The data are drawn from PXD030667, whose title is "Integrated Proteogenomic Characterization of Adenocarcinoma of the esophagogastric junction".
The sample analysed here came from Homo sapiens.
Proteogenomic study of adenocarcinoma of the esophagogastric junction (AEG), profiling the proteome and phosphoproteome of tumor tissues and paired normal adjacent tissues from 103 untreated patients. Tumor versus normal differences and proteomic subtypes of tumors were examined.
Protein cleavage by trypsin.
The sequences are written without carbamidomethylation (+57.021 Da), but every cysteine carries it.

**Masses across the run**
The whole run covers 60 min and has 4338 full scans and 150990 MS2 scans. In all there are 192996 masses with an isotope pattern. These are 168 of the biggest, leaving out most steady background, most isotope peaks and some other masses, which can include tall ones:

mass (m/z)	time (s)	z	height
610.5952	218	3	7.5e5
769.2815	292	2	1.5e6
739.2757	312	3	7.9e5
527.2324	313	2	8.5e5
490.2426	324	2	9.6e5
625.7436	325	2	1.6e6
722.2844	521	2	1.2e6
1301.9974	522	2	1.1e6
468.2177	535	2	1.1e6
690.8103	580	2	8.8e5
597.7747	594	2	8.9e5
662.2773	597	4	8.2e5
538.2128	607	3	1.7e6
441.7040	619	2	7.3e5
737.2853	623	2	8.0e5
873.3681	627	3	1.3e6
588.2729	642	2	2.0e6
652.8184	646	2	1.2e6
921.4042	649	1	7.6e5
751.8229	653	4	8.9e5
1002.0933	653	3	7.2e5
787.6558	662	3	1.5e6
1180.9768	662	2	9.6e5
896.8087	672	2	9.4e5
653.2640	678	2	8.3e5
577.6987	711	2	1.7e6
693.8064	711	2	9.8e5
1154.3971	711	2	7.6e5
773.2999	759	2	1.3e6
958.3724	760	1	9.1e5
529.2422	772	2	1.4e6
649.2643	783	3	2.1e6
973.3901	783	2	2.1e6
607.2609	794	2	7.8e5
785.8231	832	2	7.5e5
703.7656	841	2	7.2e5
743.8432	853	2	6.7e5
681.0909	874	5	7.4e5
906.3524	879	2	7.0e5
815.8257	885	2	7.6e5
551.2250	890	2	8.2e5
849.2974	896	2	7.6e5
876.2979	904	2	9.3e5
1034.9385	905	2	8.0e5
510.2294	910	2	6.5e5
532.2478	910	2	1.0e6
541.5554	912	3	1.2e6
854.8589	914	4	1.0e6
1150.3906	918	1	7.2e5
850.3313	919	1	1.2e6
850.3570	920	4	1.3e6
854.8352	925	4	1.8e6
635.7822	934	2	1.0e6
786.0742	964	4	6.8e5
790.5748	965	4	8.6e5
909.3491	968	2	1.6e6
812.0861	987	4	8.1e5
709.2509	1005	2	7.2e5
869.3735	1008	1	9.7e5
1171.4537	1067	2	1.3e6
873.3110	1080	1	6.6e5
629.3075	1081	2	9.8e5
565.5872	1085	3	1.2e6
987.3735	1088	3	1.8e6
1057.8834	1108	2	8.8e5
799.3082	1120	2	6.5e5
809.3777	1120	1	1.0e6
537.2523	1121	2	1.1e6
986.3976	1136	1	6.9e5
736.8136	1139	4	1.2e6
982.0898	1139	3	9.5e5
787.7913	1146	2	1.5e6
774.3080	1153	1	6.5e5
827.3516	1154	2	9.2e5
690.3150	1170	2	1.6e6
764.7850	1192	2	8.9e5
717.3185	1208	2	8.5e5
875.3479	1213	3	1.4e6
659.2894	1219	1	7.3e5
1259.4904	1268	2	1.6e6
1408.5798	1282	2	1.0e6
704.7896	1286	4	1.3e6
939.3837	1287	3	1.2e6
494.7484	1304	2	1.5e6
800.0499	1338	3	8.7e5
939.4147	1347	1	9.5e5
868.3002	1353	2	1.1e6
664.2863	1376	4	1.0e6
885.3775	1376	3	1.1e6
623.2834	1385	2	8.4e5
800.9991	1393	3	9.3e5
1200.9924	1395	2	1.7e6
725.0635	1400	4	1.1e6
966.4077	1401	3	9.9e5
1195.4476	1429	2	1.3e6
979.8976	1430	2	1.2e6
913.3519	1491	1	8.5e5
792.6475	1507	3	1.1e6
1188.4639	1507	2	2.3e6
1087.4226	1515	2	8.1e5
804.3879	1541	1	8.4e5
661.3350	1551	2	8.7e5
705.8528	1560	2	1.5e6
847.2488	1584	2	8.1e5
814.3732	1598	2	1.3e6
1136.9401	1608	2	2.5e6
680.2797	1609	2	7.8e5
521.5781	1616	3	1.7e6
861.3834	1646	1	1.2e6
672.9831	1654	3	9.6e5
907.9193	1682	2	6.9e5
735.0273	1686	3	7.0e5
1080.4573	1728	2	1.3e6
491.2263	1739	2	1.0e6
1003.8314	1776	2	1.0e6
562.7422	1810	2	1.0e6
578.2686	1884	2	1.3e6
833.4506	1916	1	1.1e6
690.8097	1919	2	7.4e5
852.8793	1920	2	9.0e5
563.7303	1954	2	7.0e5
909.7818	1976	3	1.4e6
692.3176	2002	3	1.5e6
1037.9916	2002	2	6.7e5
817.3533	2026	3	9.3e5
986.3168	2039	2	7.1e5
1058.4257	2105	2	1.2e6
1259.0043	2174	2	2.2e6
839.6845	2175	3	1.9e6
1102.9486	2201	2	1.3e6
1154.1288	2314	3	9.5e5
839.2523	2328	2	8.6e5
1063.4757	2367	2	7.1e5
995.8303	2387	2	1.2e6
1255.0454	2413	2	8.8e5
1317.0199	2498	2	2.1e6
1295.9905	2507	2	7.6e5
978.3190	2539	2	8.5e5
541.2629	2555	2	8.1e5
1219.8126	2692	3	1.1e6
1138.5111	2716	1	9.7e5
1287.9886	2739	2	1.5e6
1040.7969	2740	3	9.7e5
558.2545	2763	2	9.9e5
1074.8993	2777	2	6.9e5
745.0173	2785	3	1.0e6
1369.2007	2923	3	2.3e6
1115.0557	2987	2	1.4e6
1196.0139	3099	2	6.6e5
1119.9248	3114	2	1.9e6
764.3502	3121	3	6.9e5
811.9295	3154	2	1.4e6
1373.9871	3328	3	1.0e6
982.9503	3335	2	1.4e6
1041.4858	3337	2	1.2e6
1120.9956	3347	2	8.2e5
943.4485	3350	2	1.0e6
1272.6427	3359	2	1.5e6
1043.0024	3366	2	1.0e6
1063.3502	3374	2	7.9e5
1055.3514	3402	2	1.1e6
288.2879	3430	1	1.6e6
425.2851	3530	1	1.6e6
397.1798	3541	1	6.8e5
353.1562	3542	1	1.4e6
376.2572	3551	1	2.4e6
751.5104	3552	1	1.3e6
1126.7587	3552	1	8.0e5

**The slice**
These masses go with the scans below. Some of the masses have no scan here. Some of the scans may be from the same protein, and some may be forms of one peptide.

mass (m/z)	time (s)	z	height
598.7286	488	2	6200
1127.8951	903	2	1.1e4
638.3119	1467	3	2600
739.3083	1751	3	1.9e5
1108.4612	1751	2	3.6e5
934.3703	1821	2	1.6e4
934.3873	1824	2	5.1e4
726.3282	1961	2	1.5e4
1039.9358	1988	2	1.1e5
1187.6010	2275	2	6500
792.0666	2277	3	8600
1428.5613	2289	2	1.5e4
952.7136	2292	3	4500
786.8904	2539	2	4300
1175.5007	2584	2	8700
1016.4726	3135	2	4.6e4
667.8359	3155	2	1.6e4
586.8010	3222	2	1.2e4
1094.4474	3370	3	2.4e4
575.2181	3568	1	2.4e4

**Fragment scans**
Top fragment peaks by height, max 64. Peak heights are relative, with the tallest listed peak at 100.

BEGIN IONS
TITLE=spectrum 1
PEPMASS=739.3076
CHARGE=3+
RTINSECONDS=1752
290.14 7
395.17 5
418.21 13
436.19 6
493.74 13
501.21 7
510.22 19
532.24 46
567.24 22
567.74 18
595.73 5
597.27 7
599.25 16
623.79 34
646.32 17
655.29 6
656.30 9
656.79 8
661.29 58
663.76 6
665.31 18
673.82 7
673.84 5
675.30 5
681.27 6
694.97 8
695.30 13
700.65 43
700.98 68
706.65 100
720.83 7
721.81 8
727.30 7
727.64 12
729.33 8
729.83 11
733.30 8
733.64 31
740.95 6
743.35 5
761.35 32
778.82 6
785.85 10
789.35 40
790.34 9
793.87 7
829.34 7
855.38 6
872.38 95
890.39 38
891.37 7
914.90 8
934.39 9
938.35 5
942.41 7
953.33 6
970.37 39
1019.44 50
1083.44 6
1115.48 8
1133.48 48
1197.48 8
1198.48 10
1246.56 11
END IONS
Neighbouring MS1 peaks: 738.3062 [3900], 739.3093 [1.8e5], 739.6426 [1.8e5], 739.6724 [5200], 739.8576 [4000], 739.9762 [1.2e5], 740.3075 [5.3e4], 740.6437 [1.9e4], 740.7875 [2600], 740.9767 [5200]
Ranked matches:
1. HPNSPLDEENLT(ph)QENQDR	0.99
Source protein: Alpha-1-antichymotrypsin (SERPINA3, P01011)
Fragment matches:
y2: 290.14
y3: 418.21
y4: 532.24
y5: 661.29
y6: 789.35
y6++: 395.17
y7: 970.37
y8: 1083.44
y9: 1197.48
y9++: 599.25
y10++: 663.76
y15++: 934.39
b4: 436.19
b6: 646.32
b7: 761.35
b8: 890.39
b9: 1019.44
b9++: 510.22
b10: 1133.48
b10++: 567.24
b11: 1246.56
b11++: 623.79
y7-NH3: 953.33
y16-H3PO4++: 942.41
b7-H2O: 743.35
b8-H2O: 872.38
b9-H2O++: 501.21
b10-H2O: 1115.48
b12-H3PO4++: 665.31
b13-H3PO4++: 729.33
b16-H3PO4++: 914.90
p-H3PO4+++: 706.65
p-H2O+++: 733.30
p-NH3+++: 733.64
b13-H3PO4++ isotope: 729.83
y9 isotope: 1198.48

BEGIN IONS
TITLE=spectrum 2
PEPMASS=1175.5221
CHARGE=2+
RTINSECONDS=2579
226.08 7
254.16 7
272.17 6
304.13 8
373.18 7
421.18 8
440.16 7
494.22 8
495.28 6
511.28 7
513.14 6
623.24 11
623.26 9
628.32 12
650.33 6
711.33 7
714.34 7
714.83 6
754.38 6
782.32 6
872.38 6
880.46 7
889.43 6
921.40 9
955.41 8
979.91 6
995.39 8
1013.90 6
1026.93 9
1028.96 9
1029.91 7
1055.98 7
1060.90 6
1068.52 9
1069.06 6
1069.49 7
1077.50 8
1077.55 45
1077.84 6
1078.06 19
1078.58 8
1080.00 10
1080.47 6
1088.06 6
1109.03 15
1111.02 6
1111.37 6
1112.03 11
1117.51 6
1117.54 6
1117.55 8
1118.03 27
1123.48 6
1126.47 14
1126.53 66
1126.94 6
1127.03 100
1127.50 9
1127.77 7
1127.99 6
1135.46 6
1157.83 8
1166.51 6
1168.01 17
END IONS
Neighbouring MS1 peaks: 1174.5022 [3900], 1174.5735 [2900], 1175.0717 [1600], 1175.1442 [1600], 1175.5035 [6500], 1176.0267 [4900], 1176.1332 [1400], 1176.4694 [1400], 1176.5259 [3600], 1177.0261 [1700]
Ranked matches:
1. RPPSPDVIVLS(ph)DNEQPSS(ph)PR	0.35
2. RPPS(ph)PDVIVLSDNEQPSS(ph)PR	0.15
3. RPPSPDVIVLS(ph)DNEQPS(ph)SPR	0.05
The site of the modification is ambiguous.
Source protein: Transcriptional repressor p66-alpha (GATAD2A, Q86YP4), if the peptide is right
Fragment matches (top candidate):
y2: 272.17
y5: 623.26
b2: 254.16
b6: 650.33
p-H3PO4++: 1126.53
p-H2O++: 1166.51
p-H3PO4++ isotope: 1127.03

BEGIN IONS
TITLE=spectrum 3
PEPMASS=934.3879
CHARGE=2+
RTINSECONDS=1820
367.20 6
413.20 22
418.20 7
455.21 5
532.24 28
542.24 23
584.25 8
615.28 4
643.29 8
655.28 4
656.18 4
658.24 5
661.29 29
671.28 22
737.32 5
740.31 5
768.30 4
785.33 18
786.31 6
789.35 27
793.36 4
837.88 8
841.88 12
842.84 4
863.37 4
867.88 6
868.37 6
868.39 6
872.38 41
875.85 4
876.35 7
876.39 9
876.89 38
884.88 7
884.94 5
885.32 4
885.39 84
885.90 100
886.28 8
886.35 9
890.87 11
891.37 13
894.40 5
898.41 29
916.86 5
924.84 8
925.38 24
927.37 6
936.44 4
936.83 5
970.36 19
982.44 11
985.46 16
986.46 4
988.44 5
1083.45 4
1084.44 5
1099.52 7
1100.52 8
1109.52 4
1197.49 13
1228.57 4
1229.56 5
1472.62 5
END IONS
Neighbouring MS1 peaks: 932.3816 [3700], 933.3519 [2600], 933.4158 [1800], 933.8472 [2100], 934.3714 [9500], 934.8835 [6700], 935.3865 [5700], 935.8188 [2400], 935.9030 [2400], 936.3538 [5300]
Against scan 1, this peptide measures about 348.14 Da lighter. Recurring here: scan 1's y3, y4, y5, y6, y7, y8 and y9. Moved by the same mass: scan 1's b8 to 542.24 (b5 here), b9 to 671.28 (b6 here), b10 to 785.33 (b7 here), b11 to 898.41 (b8 here).
Ranked matches:
1. SPLDEENLT(ph)QENQDR	0.99
Source protein: Alpha-1-antichymotrypsin (SERPINA3, P01011)
Fragment matches:
y3: 418.20
y4: 532.24
y5: 661.29
y6: 789.35
y7: 970.36
y8: 1083.45
y9: 1197.49
y14++: 890.87
b4: 413.20
b5: 542.24
b6: 671.28
b7: 785.33
b8: 898.41
y5-H2O: 643.29
y7-H3PO4: 872.38
y8-H3PO4: 985.46
y9-H3PO4: 1099.52
y10-H3PO4: 1228.57
y12-H3PO4: 1472.62
y13-H3PO4++: 793.36
y14-H3PO4++: 841.88
b7-NH3: 768.30
b10-H3PO4: 1109.52
p-H3PO4++: 885.39
p-H2O++: 925.38
int(PLDE): 455.21
int(PLDEE): 584.25
p-H3PO4++ isotope: 885.90
y14++ isotope: 891.37
y9-H3PO4 isotope: 1100.52
y10-H3PO4 isotope: 1229.56

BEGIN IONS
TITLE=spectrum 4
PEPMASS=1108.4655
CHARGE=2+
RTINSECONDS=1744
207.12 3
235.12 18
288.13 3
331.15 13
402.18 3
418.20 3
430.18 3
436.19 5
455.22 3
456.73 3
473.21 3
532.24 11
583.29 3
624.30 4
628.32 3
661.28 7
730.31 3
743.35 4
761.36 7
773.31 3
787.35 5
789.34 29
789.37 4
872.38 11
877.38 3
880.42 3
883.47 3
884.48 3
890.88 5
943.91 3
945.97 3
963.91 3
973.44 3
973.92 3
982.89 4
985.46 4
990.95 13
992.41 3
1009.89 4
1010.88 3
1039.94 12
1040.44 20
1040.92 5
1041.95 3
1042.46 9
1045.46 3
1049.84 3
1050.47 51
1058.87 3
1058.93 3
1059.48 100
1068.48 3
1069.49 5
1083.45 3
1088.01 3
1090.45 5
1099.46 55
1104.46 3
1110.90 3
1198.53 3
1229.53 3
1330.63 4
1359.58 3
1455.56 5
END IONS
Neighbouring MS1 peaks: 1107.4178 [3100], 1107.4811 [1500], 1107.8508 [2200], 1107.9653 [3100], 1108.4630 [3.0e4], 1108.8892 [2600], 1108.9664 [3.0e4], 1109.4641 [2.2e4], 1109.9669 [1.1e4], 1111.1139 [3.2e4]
Same neutral mass as scan 1, in a different charge state and at about the same time. Shared peaks include that scan's b4, b7, y3, y4, y5, y6 and y8.
Ranked matches:
1. HPNSPLDEENLT(ph)QENQDR	0.99
Source protein: Alpha-1-antichymotrypsin (SERPINA3, P01011)
Fragment matches:
y3: 418.20
y4: 532.24
y5: 661.28
y6: 789.34
y8: 1083.45
y11: 1455.56
y14++: 890.88
y17++: 1039.94
b2: 235.12
b4: 436.19
b7: 761.36
b16++: 963.91
y8-H3PO4: 985.46
y16-NH3++: 982.89
y17-H3PO4++: 990.95
b3-H2O: 331.15
b6-H2O: 628.32
b7-H2O: 743.35
b8-H2O: 872.38
b11-NH3: 1229.53
a2: 207.12
p-H3PO4++: 1059.48
p-H2O++: 1099.46
int(PNSPLD): 624.30
y17++ isotope: 1040.44

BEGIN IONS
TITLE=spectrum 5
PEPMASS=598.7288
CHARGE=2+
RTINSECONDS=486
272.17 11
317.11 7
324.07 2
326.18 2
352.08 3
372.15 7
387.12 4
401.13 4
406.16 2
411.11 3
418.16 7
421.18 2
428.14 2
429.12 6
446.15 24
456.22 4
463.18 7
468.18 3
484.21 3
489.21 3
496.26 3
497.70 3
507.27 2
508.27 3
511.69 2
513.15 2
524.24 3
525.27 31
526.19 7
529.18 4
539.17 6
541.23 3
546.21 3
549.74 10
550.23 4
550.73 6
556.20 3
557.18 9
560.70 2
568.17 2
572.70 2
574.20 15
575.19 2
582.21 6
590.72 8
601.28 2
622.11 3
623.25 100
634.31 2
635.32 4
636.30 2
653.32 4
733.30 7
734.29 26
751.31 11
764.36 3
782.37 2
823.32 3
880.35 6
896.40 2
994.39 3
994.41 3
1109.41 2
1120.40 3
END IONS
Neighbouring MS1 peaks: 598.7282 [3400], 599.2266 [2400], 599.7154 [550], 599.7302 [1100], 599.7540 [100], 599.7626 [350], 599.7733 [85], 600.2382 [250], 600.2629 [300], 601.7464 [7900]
Ranked matches:
1. SDNEQPSS(ph)PR	0.85
2. SDNEQPS(ph)SPR	0.15
The site of the modification is ambiguous.
Source protein: Transcriptional repressor p66-alpha (GATAD2A, Q86YP4)
Fragment matches (top candidate):
y2: 272.17
y4: 526.19
y5: 623.25
y6: 751.31
y7: 880.35
y8: 994.39
y8++: 497.70
y9: 1109.41
b3: 317.11
b4: 446.15
b5: 574.20
y5-H3PO4: 525.27
y6-H3PO4: 653.32
y6-H2O: 733.30
y6-NH3: 734.29
y7-H3PO4: 782.37
y8-H3PO4: 896.40
y9-H2O++: 546.21
b4-H2O: 428.14
b4-NH3: 429.12
b5-H2O: 556.20
b5-NH3: 557.18
p-H3PO4++: 549.74
int(NEQ): 372.15

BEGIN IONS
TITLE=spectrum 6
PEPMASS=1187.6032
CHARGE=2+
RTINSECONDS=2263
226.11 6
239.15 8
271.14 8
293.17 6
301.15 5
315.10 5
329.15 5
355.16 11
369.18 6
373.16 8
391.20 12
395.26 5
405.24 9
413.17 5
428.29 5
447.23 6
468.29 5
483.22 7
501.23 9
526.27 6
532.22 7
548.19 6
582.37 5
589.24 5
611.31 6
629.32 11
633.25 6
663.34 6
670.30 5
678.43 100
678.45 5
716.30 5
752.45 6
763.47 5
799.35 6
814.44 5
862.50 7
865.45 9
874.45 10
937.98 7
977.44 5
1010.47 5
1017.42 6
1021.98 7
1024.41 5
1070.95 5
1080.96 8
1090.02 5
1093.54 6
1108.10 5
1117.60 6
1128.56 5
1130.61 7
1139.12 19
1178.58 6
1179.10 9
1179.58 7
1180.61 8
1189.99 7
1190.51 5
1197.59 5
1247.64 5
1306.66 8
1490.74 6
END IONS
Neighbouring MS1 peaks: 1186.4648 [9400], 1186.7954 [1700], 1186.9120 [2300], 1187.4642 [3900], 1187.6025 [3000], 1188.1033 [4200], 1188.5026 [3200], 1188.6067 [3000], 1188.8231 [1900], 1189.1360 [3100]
Ranked matches:
1. EATAQKPTGSVGSTVTT(ph)PPPLVR	0.60
2. EATAQKPTGSVGS(ph)TVTTPPPLVR	0.10
3. EATAQKPTGSVGSTVT(ph)TPPPLVR	0.05
The site of the modification is ambiguous.
Source protein: Transcriptional repressor p66-alpha (GATAD2A, Q86YP4), if the peptide is right
Fragment matches (top candidate):
y6: 678.43
y11: 1247.64
y14: 1490.74
b4: 373.16
b5: 501.23
b6: 629.32
y8-H3PO4: 862.50
b4-H2O: 355.16
b5-H2O: 483.22
b6-H2O: 611.31
b13-NH3: 1197.59
p-H2O++: 1178.58
p-NH3++: 1179.10
int(TAQ): 301.15

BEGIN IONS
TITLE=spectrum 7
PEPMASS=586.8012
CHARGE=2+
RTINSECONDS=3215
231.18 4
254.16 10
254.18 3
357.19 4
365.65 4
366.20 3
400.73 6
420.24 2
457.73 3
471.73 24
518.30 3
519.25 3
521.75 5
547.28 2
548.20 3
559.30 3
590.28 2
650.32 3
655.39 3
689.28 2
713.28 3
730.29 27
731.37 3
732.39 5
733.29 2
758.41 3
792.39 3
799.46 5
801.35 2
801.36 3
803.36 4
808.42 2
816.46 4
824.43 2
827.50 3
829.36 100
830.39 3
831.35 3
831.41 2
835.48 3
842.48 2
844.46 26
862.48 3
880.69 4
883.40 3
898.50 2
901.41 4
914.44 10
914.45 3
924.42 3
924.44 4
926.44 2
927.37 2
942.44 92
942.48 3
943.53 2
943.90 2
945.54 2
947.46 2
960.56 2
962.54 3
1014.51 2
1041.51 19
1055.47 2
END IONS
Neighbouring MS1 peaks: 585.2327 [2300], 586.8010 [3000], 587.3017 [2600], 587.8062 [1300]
Ranked matches:
1. RPPS(ph)PDVIVL	0.99
Source protein: Transcriptional repressor p66-alpha (GATAD2A, Q86YP4)
Fragment matches:
y6: 655.39
b2: 254.16
b6: 730.29
b6++: 365.65
b7: 829.36
b8: 942.44
b8++: 471.73
b9: 1041.51
b4-H3PO4: 420.24
b7-H3PO4: 731.37
b7-H3PO4++: 366.20
b8-H3PO4: 844.46
b8-H2O: 924.44
b9-H3PO4: 943.53
a7: 801.36

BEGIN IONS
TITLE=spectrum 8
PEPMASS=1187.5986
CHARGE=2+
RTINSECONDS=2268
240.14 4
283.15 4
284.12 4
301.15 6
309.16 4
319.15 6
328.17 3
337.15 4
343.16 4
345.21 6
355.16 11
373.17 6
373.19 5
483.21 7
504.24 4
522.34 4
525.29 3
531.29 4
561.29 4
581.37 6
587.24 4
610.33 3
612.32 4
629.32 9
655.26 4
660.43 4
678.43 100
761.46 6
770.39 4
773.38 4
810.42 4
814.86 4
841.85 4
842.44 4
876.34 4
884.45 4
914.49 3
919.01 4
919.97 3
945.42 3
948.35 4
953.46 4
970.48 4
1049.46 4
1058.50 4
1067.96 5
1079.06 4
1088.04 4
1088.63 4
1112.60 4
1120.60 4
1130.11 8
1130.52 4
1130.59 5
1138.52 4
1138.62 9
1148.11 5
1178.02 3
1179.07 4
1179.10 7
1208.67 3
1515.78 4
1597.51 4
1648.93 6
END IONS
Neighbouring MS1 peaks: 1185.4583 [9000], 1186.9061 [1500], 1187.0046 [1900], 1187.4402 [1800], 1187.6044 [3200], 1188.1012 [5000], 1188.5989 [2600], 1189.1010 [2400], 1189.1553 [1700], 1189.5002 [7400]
Ranked matches:
1. EATAQKPTGSVGSTVTT(ph)PPPLVR	0.80
Source protein: Transcriptional repressor p66-alpha (GATAD2A, Q86YP4), if the peptide is right
Fragment matches:
y5: 581.37
y6: 678.43
b4: 373.17
b6: 629.32
b9: 884.45
b16: 1515.78
y7-H3PO4: 761.46
y21-NH3++: 1079.06
b3-H2O: 284.12
b4-H2O: 355.16
b5-H2O: 483.21
b10-H2O: 953.46
p-H3PO4++: 1138.62
p-NH3++: 1179.10
int(TAQ): 301.15
int(PTGS): 343.16

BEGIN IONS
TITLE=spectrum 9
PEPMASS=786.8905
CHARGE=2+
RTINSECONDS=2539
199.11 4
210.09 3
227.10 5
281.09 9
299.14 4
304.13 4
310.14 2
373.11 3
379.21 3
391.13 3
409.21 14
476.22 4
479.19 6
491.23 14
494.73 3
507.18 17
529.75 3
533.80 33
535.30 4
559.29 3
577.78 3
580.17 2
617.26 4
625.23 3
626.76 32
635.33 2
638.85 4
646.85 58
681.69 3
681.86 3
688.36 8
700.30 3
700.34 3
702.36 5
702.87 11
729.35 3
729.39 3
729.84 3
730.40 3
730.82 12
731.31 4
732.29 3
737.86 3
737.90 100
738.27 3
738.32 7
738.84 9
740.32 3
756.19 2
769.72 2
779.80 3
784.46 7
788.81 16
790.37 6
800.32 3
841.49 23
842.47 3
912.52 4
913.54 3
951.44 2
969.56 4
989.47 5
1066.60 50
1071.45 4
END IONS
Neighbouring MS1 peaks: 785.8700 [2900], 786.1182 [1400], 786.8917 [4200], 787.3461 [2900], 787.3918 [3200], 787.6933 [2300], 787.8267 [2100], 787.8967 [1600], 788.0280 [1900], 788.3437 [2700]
Ranked matches:
1. VT(ph)PEPGAGPTQGLLR	0.99
Source protein: Transcriptional repressor p66-alpha (GATAD2A, Q86YP4)
Fragment matches:
y7: 784.46
y8: 841.49
y9: 912.52
y11: 1066.60
y11++: 533.80
y13++: 646.85
b2: 281.09
b4: 507.18
b7: 732.29
y14-H3PO4++: 688.36
b4-H3PO4: 409.21
a4: 479.19
p-H3PO4++: 737.90

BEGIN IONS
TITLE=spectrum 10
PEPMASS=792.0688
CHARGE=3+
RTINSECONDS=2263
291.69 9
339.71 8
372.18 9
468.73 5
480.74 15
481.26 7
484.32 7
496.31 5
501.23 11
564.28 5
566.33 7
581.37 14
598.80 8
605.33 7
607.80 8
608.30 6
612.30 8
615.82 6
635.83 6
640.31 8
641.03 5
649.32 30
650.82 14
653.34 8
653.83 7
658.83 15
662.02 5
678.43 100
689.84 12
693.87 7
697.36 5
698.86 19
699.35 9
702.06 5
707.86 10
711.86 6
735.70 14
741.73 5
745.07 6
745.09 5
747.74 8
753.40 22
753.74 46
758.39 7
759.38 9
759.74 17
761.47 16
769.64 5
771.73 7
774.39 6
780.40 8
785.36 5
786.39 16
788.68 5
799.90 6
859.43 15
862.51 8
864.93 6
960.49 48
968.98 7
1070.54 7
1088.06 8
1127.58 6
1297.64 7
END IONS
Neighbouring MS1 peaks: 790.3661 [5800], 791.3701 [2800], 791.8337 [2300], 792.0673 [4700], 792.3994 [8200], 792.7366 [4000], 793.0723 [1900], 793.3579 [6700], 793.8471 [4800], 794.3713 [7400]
Ranked matches:
1. EATAQKPTGSVGSTVTT(ph)PPPLVR	0.90
Source protein: Transcriptional repressor p66-alpha (GATAD2A, Q86YP4)
Fragment matches:
y4: 484.32
y5: 581.37
y6: 678.43
y6++: 339.71
y7: 859.43
y8: 960.49
y8++: 480.74
y15++: 774.39
b5: 501.23
b11: 1070.54
b12: 1127.58
b12++: 564.28
b13++: 607.80
b15++: 707.86
b16++: 758.39
y7-H3PO4: 761.47
y8-H3PO4: 862.51
y11-NH3++: 615.82
y13-NH3++: 693.87
y17-NH3++: 864.93
b6-NH3: 612.30
b13-H2O++: 598.80
b14-H2O: 1297.64
b14-H2O++: 649.32
b15-H2O++: 698.86
b15-NH3++: 699.35
b17-H3PO4++: 799.90
p-NH3+++: 786.39

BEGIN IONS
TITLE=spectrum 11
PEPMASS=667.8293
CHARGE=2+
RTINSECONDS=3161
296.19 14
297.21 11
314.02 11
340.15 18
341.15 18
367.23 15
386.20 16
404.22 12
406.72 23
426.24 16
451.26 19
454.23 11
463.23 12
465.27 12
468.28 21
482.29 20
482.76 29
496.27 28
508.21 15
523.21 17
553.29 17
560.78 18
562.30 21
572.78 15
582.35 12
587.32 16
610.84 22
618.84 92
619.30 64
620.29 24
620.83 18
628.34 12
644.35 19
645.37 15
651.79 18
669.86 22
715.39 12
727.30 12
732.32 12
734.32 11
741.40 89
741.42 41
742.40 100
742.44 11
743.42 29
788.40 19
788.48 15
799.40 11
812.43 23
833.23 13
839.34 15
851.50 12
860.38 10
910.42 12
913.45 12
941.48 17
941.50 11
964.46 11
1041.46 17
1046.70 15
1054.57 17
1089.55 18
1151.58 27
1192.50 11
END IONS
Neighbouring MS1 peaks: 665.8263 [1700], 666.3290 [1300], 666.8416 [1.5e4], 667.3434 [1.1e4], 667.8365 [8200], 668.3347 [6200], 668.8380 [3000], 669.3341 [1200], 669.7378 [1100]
Ranked matches:
1. LS(ph)LEAPGPAPFR	0.99
Source protein: Protein phosphatase 1 regulatory subunit 3G (PPP1R3G, B7ZBB8)
Fragment matches:
y5: 587.32
y6: 644.35
y7: 741.40
y8: 812.43
y8++: 406.72
y9: 941.48
y10: 1054.57
b4: 523.21
y11-H3PO4++: 562.30
b3-H3PO4: 296.19
b5-H3PO4: 496.27
p-H3PO4++: 618.84

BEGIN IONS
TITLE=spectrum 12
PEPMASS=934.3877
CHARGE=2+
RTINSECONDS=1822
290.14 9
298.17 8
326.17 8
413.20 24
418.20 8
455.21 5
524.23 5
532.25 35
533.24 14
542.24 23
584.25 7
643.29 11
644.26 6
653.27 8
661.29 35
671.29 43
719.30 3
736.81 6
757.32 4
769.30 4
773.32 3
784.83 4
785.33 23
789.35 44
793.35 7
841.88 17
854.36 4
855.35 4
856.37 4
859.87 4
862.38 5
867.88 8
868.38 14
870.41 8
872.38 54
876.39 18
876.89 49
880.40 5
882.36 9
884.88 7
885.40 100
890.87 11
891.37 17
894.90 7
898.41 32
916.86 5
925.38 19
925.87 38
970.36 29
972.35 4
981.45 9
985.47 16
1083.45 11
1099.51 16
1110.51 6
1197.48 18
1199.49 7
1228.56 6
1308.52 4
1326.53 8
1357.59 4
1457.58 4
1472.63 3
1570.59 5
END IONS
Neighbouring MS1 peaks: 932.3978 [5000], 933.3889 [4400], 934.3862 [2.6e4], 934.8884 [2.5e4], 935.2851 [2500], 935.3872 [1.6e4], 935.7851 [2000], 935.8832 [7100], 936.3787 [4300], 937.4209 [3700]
The same precursor as scan 3 and at about the same time. The peaks in common include that scan's y3, y4, y5, y6, y7, y8, y9 and y14++.
Ranked matches:
1. SPLDEENLT(ph)QENQDR	0.99
Source protein: Alpha-1-antichymotrypsin (SERPINA3, P01011)
Fragment matches:
y2: 290.14
y3: 418.20
y4: 532.25
y5: 661.29
y6: 789.35
y7: 970.36
y8: 1083.45
y9: 1197.48
y10: 1326.53
y12: 1570.59
y14++: 890.87
b4: 413.20
b5: 542.24
b6: 671.29
b7: 785.33
b8: 898.41
y5-NH3: 644.26
y7-H3PO4: 872.38
y8-H3PO4: 985.47
y9-H3PO4: 1099.51
y10-H3PO4: 1228.56
y10-H2O: 1308.52
y11-H3PO4: 1357.59
y12-H3PO4: 1472.63
y12-H3PO4++: 736.81
y13-H3PO4++: 793.35
y14-H3PO4++: 841.88
y14-NH3++: 882.36
b5-H2O: 524.23
b6-H2O: 653.27
b8-H2O: 880.40
b9-H3PO4: 981.45
a6: 643.29
a8: 870.41
p-H3PO4++: 885.40
p-H2O++: 925.38
p-NH3++: 925.87
int(PLD): 326.17
int(PLDE): 455.21
int(PLDEE): 584.25
y14++ isotope: 891.37

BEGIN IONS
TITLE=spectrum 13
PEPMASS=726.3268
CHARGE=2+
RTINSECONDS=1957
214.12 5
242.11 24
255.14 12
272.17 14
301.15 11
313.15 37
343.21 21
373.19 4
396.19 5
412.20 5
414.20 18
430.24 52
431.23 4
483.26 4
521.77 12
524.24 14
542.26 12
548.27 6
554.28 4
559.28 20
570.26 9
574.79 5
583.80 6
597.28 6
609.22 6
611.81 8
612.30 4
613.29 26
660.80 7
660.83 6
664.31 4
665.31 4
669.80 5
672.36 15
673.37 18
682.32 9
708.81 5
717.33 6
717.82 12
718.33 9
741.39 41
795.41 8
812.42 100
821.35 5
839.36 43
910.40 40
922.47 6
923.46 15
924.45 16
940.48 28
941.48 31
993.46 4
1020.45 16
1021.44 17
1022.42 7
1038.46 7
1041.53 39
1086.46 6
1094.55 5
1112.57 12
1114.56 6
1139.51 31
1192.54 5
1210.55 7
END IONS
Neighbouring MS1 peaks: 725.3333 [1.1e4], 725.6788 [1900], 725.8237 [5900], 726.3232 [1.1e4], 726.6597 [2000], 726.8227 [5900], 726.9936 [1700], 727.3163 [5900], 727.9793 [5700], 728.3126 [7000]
Ranked matches:
1. (ac)-AGAATQAS(ph)LESAPR	0.99
Source protein: Queuine tRNA-ribosyltransferase catalytic subunit 1 (QTRT1, Q9BXR0)
Fragment matches:
y2: 272.17
y3: 343.21
y4: 430.24
y5: 559.28
y6: 672.36
y7: 839.36
y8: 910.40
y9: 1038.46
y10: 1139.51
y10++: 570.26
y11: 1210.55
y13++: 669.80
b3: 242.11
b4: 313.15
b5: 414.20
b6: 542.26
b7: 613.29
b10: 1022.42
y2-NH3: 255.14
y7-H3PO4: 741.39
y7-H2O: 821.35
y8-H3PO4: 812.42
y9-H3PO4: 940.48
y9-H2O: 1020.45
y9-NH3: 1021.44
y10-H3PO4: 1041.53
y11-H3PO4: 1112.57
y11-H2O: 1192.54
y13-H2O++: 660.80
b5-H2O: 396.19
b6-H2O: 524.24
b8-H3PO4: 682.32
b9-H3PO4: 795.41
b10-H3PO4: 924.45
a3: 214.12
p-H2O++: 717.33
p-NH3++: 717.82
y9-H3PO4 isotope: 941.48

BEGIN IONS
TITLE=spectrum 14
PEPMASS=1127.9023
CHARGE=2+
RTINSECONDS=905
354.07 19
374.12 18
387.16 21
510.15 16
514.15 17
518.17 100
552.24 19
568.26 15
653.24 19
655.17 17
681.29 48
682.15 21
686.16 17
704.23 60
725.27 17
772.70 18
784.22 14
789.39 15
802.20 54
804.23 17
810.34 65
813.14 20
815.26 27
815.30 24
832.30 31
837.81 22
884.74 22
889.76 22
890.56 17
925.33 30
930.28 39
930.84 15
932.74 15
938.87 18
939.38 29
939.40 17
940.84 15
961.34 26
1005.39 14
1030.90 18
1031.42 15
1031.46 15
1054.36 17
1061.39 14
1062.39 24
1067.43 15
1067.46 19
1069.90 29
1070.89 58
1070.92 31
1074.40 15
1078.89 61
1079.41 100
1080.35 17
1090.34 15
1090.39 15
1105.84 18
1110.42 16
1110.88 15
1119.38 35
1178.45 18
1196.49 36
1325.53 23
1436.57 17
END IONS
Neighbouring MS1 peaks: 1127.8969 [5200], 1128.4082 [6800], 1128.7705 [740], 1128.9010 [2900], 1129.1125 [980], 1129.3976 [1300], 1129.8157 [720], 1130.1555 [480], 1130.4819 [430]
Ranked matches:
1. NHSVNEEEQEEQGEGS(ph)EDE	0.99
Source protein: Ubiquitin carboxyl-terminal hydrolase 10 (USP10, Q14694)
Fragment matches:
y7: 802.20
y8: 930.28
y18++: 1070.89
b5: 552.24
b6: 681.29
b7: 810.34
b8: 939.38
b9: 1067.43
b10: 1196.49
b11: 1325.53
b18++: 1054.36
y3-H2O: 374.12
y5-H3PO4: 518.17
y7-H3PO4: 704.23
y8-H3PO4: 832.30
y9-H3PO4: 961.34
y10-H3PO4: 1090.39
b10-H2O: 1178.45
b12-NH3: 1436.57
b18-H3PO4++: 1005.39
p-H3PO4++: 1078.89
p-NH3++: 1119.38
int(EGS(ph)): 354.07

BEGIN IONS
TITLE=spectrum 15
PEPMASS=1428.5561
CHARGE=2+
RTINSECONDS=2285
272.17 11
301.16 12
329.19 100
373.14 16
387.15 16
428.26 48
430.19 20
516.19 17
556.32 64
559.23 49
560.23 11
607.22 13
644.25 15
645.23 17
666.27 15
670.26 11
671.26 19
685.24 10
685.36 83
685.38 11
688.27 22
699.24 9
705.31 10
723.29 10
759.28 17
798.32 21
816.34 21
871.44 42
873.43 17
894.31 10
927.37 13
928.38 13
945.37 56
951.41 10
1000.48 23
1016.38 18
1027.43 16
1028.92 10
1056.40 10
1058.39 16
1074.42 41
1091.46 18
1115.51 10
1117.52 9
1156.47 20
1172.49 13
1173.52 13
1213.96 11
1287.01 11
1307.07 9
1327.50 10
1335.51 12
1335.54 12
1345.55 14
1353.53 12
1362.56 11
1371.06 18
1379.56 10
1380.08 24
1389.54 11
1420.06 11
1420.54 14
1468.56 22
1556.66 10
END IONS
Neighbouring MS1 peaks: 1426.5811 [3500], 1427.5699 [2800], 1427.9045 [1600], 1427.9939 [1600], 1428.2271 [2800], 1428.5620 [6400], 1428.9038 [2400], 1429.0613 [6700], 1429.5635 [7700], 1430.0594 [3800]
Ranked matches:
1. SVNEEEQEEQGEGS(ph)EDEWEQVGPR	0.99
Source protein: Ubiquitin carboxyl-terminal hydrolase 10 (USP10, Q14694)
Fragment matches:
y2: 272.17
y3: 329.19
y4: 428.26
y5: 556.32
y6: 685.36
y7: 871.44
y8: 1000.48
y9: 1115.51
y12: 1468.56
y20++: 1213.96
y22++: 1335.51
b4: 430.19
b5: 559.23
b6: 688.27
b7: 816.34
b8: 945.37
b9: 1074.42
y14-H3PO4: 1556.66
b6-H2O: 670.26
b6-NH3: 671.26
b7-H2O: 798.32
b8-H2O: 927.37
b9-H2O: 1056.40
p-H3PO4++: 1379.56
p-NH3++: 1420.06
int(NEE): 373.14
int(EEQ): 387.15
int(EEEQ): 516.19
b8-H2O isotope: 928.38

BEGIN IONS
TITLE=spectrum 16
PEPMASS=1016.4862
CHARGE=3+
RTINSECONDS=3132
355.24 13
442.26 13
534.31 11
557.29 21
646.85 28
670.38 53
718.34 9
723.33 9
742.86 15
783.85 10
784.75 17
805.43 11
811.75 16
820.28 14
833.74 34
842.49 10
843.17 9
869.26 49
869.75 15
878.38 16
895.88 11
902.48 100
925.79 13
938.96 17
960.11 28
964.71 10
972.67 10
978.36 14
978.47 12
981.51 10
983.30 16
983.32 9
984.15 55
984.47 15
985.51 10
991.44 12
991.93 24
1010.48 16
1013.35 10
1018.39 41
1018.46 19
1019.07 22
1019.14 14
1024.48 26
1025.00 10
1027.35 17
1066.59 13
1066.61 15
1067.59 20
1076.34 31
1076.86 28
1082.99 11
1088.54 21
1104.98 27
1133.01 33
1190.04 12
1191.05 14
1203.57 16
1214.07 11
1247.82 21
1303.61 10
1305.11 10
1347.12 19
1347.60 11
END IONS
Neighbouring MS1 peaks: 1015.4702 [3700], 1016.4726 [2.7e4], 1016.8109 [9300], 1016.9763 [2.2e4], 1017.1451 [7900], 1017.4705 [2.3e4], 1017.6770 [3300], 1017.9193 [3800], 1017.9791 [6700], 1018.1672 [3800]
Ranked matches:
1. GLLASDLNTDGDM(ox)RVT(ph)PEPGAGPTQGLLR	0.85
Source protein: Transcriptional repressor p66-alpha (GATAD2A, Q86YP4)
Fragment matches:
y11: 1066.61
y13++: 646.85
y19++: 1024.48
y24++: 1303.61
y25++: 1347.12
b4: 355.24
b5: 442.26
b6: 557.29
b7: 670.38
b16++: 878.38
b18++: 991.44
p-H2O+++: 1010.48

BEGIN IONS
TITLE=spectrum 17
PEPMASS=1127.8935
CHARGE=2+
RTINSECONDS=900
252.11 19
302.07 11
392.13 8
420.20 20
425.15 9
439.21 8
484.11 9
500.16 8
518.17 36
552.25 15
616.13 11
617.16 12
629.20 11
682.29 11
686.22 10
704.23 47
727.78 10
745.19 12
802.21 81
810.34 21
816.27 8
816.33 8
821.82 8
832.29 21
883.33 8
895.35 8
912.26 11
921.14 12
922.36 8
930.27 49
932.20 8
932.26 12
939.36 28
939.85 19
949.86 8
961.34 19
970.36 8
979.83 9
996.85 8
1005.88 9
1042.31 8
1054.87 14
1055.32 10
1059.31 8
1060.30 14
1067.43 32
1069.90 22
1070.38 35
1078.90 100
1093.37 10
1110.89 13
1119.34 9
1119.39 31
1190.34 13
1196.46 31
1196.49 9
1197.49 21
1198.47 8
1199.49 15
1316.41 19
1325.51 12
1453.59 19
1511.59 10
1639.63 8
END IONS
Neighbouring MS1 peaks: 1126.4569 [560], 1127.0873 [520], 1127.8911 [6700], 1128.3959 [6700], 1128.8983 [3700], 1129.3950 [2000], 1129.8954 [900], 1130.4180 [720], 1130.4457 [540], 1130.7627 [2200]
The same precursor as scan 14 and at about the same time. Shared peaks include that scan's b5, b7, b8, b9, b10, b11, y7 and y8.
Ranked matches:
1. NHSVNEEEQEEQGEGS(ph)EDE	0.99
Source protein: Ubiquitin carboxyl-terminal hydrolase 10 (USP10, Q14694)
Fragment matches:
y3: 392.13
y6: 745.19
y7: 802.21
y8: 930.27
y9: 1059.31
y11: 1316.41
b2: 252.11
b5: 552.25
b7: 810.34
b8: 939.36
b9: 1067.43
b10: 1196.49
b11: 1325.51
b12: 1453.59
b14: 1639.63
b17++: 996.85
y5-H3PO4: 518.17
y7-H3PO4: 704.23
y8-H3PO4: 832.29
y8-H2O: 912.26
y9-H3PO4: 961.34
y9-NH3: 1042.31
b4-H2O: 420.20
b8-NH3: 922.36
b16-H3PO4++: 883.33
p-H3PO4++: 1078.90
p-NH3++: 1119.39

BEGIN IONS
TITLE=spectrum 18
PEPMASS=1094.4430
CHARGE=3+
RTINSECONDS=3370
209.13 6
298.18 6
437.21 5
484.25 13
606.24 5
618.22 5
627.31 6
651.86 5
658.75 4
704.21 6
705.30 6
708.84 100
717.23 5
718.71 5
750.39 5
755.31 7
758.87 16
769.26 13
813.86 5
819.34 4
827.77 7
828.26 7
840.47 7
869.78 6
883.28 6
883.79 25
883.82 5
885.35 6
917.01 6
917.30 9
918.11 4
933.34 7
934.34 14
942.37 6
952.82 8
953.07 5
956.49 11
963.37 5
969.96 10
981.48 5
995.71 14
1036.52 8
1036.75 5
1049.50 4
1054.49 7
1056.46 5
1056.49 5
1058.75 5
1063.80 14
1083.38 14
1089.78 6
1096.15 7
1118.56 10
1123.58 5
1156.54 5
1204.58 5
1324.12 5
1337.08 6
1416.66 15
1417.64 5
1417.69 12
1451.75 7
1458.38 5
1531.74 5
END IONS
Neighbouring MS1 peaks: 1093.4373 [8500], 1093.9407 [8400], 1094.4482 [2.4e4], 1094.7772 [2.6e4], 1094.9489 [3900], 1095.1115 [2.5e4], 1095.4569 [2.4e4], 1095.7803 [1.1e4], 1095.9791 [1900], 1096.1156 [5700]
Ranked matches:
1. T(ph)CNS(ph)PQNSTDSVSDIVPDSPFPGALGSDTR	0.15
2. TCNS(ph)PQNSTDSVS(ph)DIVPDSPFPGALGSDTR	0.10
3. TCNS(ph)PQNS(ph)TDSVSDIVPDSPFPGALGSDTR	0.10
4. TCNS(ph)PQNSTDS(ph)VSDIVPDSPFPGALGSDTR	0.05
The site of the modification is ambiguous.
Source protein: Ubiquitin carboxyl-terminal hydrolase 10 (USP10, Q14694), if the peptide is right
Fragment matches (top candidate):
y12: 1204.58
y14: 1416.66
y14++: 708.84
y19-H2O++: 956.49

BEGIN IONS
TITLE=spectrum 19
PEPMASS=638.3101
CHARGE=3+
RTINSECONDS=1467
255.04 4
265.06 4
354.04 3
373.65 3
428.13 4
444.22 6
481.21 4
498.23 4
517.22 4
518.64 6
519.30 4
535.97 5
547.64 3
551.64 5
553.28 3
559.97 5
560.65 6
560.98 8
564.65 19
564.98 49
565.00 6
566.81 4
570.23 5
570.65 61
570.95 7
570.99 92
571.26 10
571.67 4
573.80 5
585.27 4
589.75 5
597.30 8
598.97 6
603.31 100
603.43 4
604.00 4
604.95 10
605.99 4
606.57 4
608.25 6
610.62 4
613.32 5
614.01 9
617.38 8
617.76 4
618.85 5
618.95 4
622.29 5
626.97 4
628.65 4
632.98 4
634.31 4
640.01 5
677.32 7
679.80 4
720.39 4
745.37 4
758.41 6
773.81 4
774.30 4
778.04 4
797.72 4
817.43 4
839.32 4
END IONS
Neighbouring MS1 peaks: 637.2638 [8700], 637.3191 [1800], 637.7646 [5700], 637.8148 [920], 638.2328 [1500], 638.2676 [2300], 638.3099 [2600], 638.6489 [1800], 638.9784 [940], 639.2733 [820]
Ranked matches: not identified

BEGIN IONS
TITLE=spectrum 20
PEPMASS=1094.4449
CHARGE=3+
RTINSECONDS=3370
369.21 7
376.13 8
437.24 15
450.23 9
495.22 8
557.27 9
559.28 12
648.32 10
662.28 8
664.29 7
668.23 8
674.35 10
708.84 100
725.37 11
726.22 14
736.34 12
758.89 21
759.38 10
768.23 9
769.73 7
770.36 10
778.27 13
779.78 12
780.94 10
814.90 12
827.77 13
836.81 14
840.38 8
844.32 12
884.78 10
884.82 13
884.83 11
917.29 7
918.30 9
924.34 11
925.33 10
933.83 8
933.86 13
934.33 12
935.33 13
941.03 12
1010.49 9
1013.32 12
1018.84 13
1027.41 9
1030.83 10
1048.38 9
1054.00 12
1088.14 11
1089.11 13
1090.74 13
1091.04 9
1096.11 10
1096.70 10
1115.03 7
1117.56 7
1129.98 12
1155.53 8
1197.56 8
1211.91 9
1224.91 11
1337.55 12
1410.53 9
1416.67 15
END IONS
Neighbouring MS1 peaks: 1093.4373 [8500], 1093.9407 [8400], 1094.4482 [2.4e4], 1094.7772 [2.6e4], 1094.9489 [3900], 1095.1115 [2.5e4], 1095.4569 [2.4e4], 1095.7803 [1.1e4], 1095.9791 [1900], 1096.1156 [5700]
Ranked matches:
1. TCNS(ph)PQNS(ph)TDSVSDIVPDSPFPGALGSDTR	0.15
2. TCNS(ph)PQNSTDS(ph)VSDIVPDSPFPGALGSDTR	0.15
3. TCNS(ph)PQNSTDSVS(ph)DIVPDSPFPGALGSDTR	0.10
4. TCNS(ph)PQNST(ph)DSVSDIVPDSPFPGALGSDTR	0.05
The site of the modification is ambiguous.
Source protein: Ubiquitin carboxyl-terminal hydrolase 10 (USP10, Q14694), if the peptide is right
Fragment matches (top candidate):
y6: 648.32
y11: 1117.56
y11++: 559.28
y14: 1416.67
y14++: 708.84
y16++: 814.90
b3: 376.13
b6: 768.23

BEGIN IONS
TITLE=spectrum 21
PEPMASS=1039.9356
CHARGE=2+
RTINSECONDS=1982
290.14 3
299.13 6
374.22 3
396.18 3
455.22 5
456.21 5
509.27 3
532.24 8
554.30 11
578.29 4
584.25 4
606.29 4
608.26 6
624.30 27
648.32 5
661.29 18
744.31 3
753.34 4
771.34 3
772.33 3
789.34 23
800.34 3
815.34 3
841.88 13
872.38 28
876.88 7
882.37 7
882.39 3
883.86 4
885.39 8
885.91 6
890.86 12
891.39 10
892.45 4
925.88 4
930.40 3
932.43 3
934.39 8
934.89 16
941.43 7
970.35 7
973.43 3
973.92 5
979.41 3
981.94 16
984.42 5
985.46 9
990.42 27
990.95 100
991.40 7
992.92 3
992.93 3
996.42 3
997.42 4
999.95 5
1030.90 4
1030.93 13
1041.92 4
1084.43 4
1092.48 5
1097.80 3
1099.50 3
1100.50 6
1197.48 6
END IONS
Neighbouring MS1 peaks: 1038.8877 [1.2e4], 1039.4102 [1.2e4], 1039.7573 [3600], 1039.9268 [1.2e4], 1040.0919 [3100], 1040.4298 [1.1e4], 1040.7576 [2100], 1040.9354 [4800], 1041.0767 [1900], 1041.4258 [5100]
Relative to scan 1, the neutral mass is about 137.04 Da lighter. Shared peaks include scan 1's y4, y5, y6, y7, y9 and y15++. Shifted by that mass: scan 1's b6 to 509.27 (b5 here), b7 to 624.30 (b6 here), b8 to 753.34 (b7 here), b10 to 996.42 (b9 here).
Ranked matches:
1. PNSPLDEENLT(ph)QENQDR	0.99
Source protein: Alpha-1-antichymotrypsin (SERPINA3, P01011)
Fragment matches:
y4: 532.24
y5: 661.29
y6: 789.34
y7: 970.35
y9: 1197.48
y14++: 890.86
y15++: 934.39
y16++: 991.40
b3: 299.13
b4: 396.18
b5: 509.27
b6: 624.30
b7: 753.34
b8: 882.37
b9: 996.42
y7-H3PO4: 872.38
y8-H3PO4: 985.46
y9-H3PO4: 1099.50
y14-H3PO4++: 841.88
y15-H3PO4++: 885.39
b6-H2O: 606.29
b10-NH3: 1092.48
p-H3PO4++: 990.95
p-H2O++: 1030.93
int(PLDEE): 584.25
y15++ isotope: 934.89
b9 isotope: 997.42

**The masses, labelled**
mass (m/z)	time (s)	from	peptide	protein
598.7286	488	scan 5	SDNEQPSS(ph)PR (site uncertain)	GATAD2A
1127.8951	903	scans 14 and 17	NHSVNEEEQEEQGEGS(ph)EDE	USP10
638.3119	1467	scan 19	unassigned	-
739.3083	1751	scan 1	HPNSPLDEENLT(ph)QENQDR	SERPINA3
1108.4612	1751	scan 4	HPNSPLDEENLT(ph)QENQDR	SERPINA3
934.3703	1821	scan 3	SPLDEENLT(ph)QENQDR	SERPINA3
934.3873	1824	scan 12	SPLDEENLT(ph)QENQDR	SERPINA3
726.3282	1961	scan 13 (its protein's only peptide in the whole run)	(ac)-AGAATQAS(ph)LESAPR	QTRT1 (rests on one peptide)
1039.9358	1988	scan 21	PNSPLDEENLT(ph)QENQDR	SERPINA3
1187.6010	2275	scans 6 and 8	EATAQKPTGSVGSTVTT(ph)PPPLVR (uncertain)	GATAD2A, if the peptide is right
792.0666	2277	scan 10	EATAQKPTGSVGSTVTT(ph)PPPLVR	GATAD2A
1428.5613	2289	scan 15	SVNEEEQEEQGEGS(ph)EDEWEQVGPR	USP10
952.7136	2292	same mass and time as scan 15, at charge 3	SVNEEEQEEQGEGS(ph)EDEWEQVGPR	USP10
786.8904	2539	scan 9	VT(ph)PEPGAGPTQGLLR	GATAD2A
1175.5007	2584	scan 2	RPPSPDVIVLS(ph)DNEQPSS(ph)PR (only a guess)	GATAD2A, if the peptide is right
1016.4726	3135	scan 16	GLLASDLNTDGDM(ox)RVT(ph)PEPGAGPTQGLLR	GATAD2A
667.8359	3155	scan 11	LS(ph)LEAPGPAPFR	PPP1R3G
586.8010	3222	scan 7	RPPS(ph)PDVIVL	GATAD2A
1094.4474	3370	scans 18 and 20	TCNS(ph)PQNS(ph)TDSVSDIVPDSPFPGALGSDTR (only a guess)	USP10, if the peptide is right
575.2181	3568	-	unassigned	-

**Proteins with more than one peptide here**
- Scans 1, 3, 4, 12 and 21: 3 peptides of Alpha-1-antichymotrypsin (SERPINA3, P01011). These scans cover residues 24-41 of its 423 residues.
- Scans 5, 7, 9, 10 and 16: 5 peptides of Transcriptional repressor p66-alpha (GATAD2A, Q86YP4). These scans cover residues 34-62, 97-116 and 173-195 of its 633 residues. Scans 2, 6 and 8 may belong here too.
- Scans 14, 15 and 17: 2 peptides of Ubiquitin carboxyl-terminal hydrolase 10 (USP10, Q14694). These scans cover residues 561-586 of its 798 residues. Scans 18 and 20 may belong here too.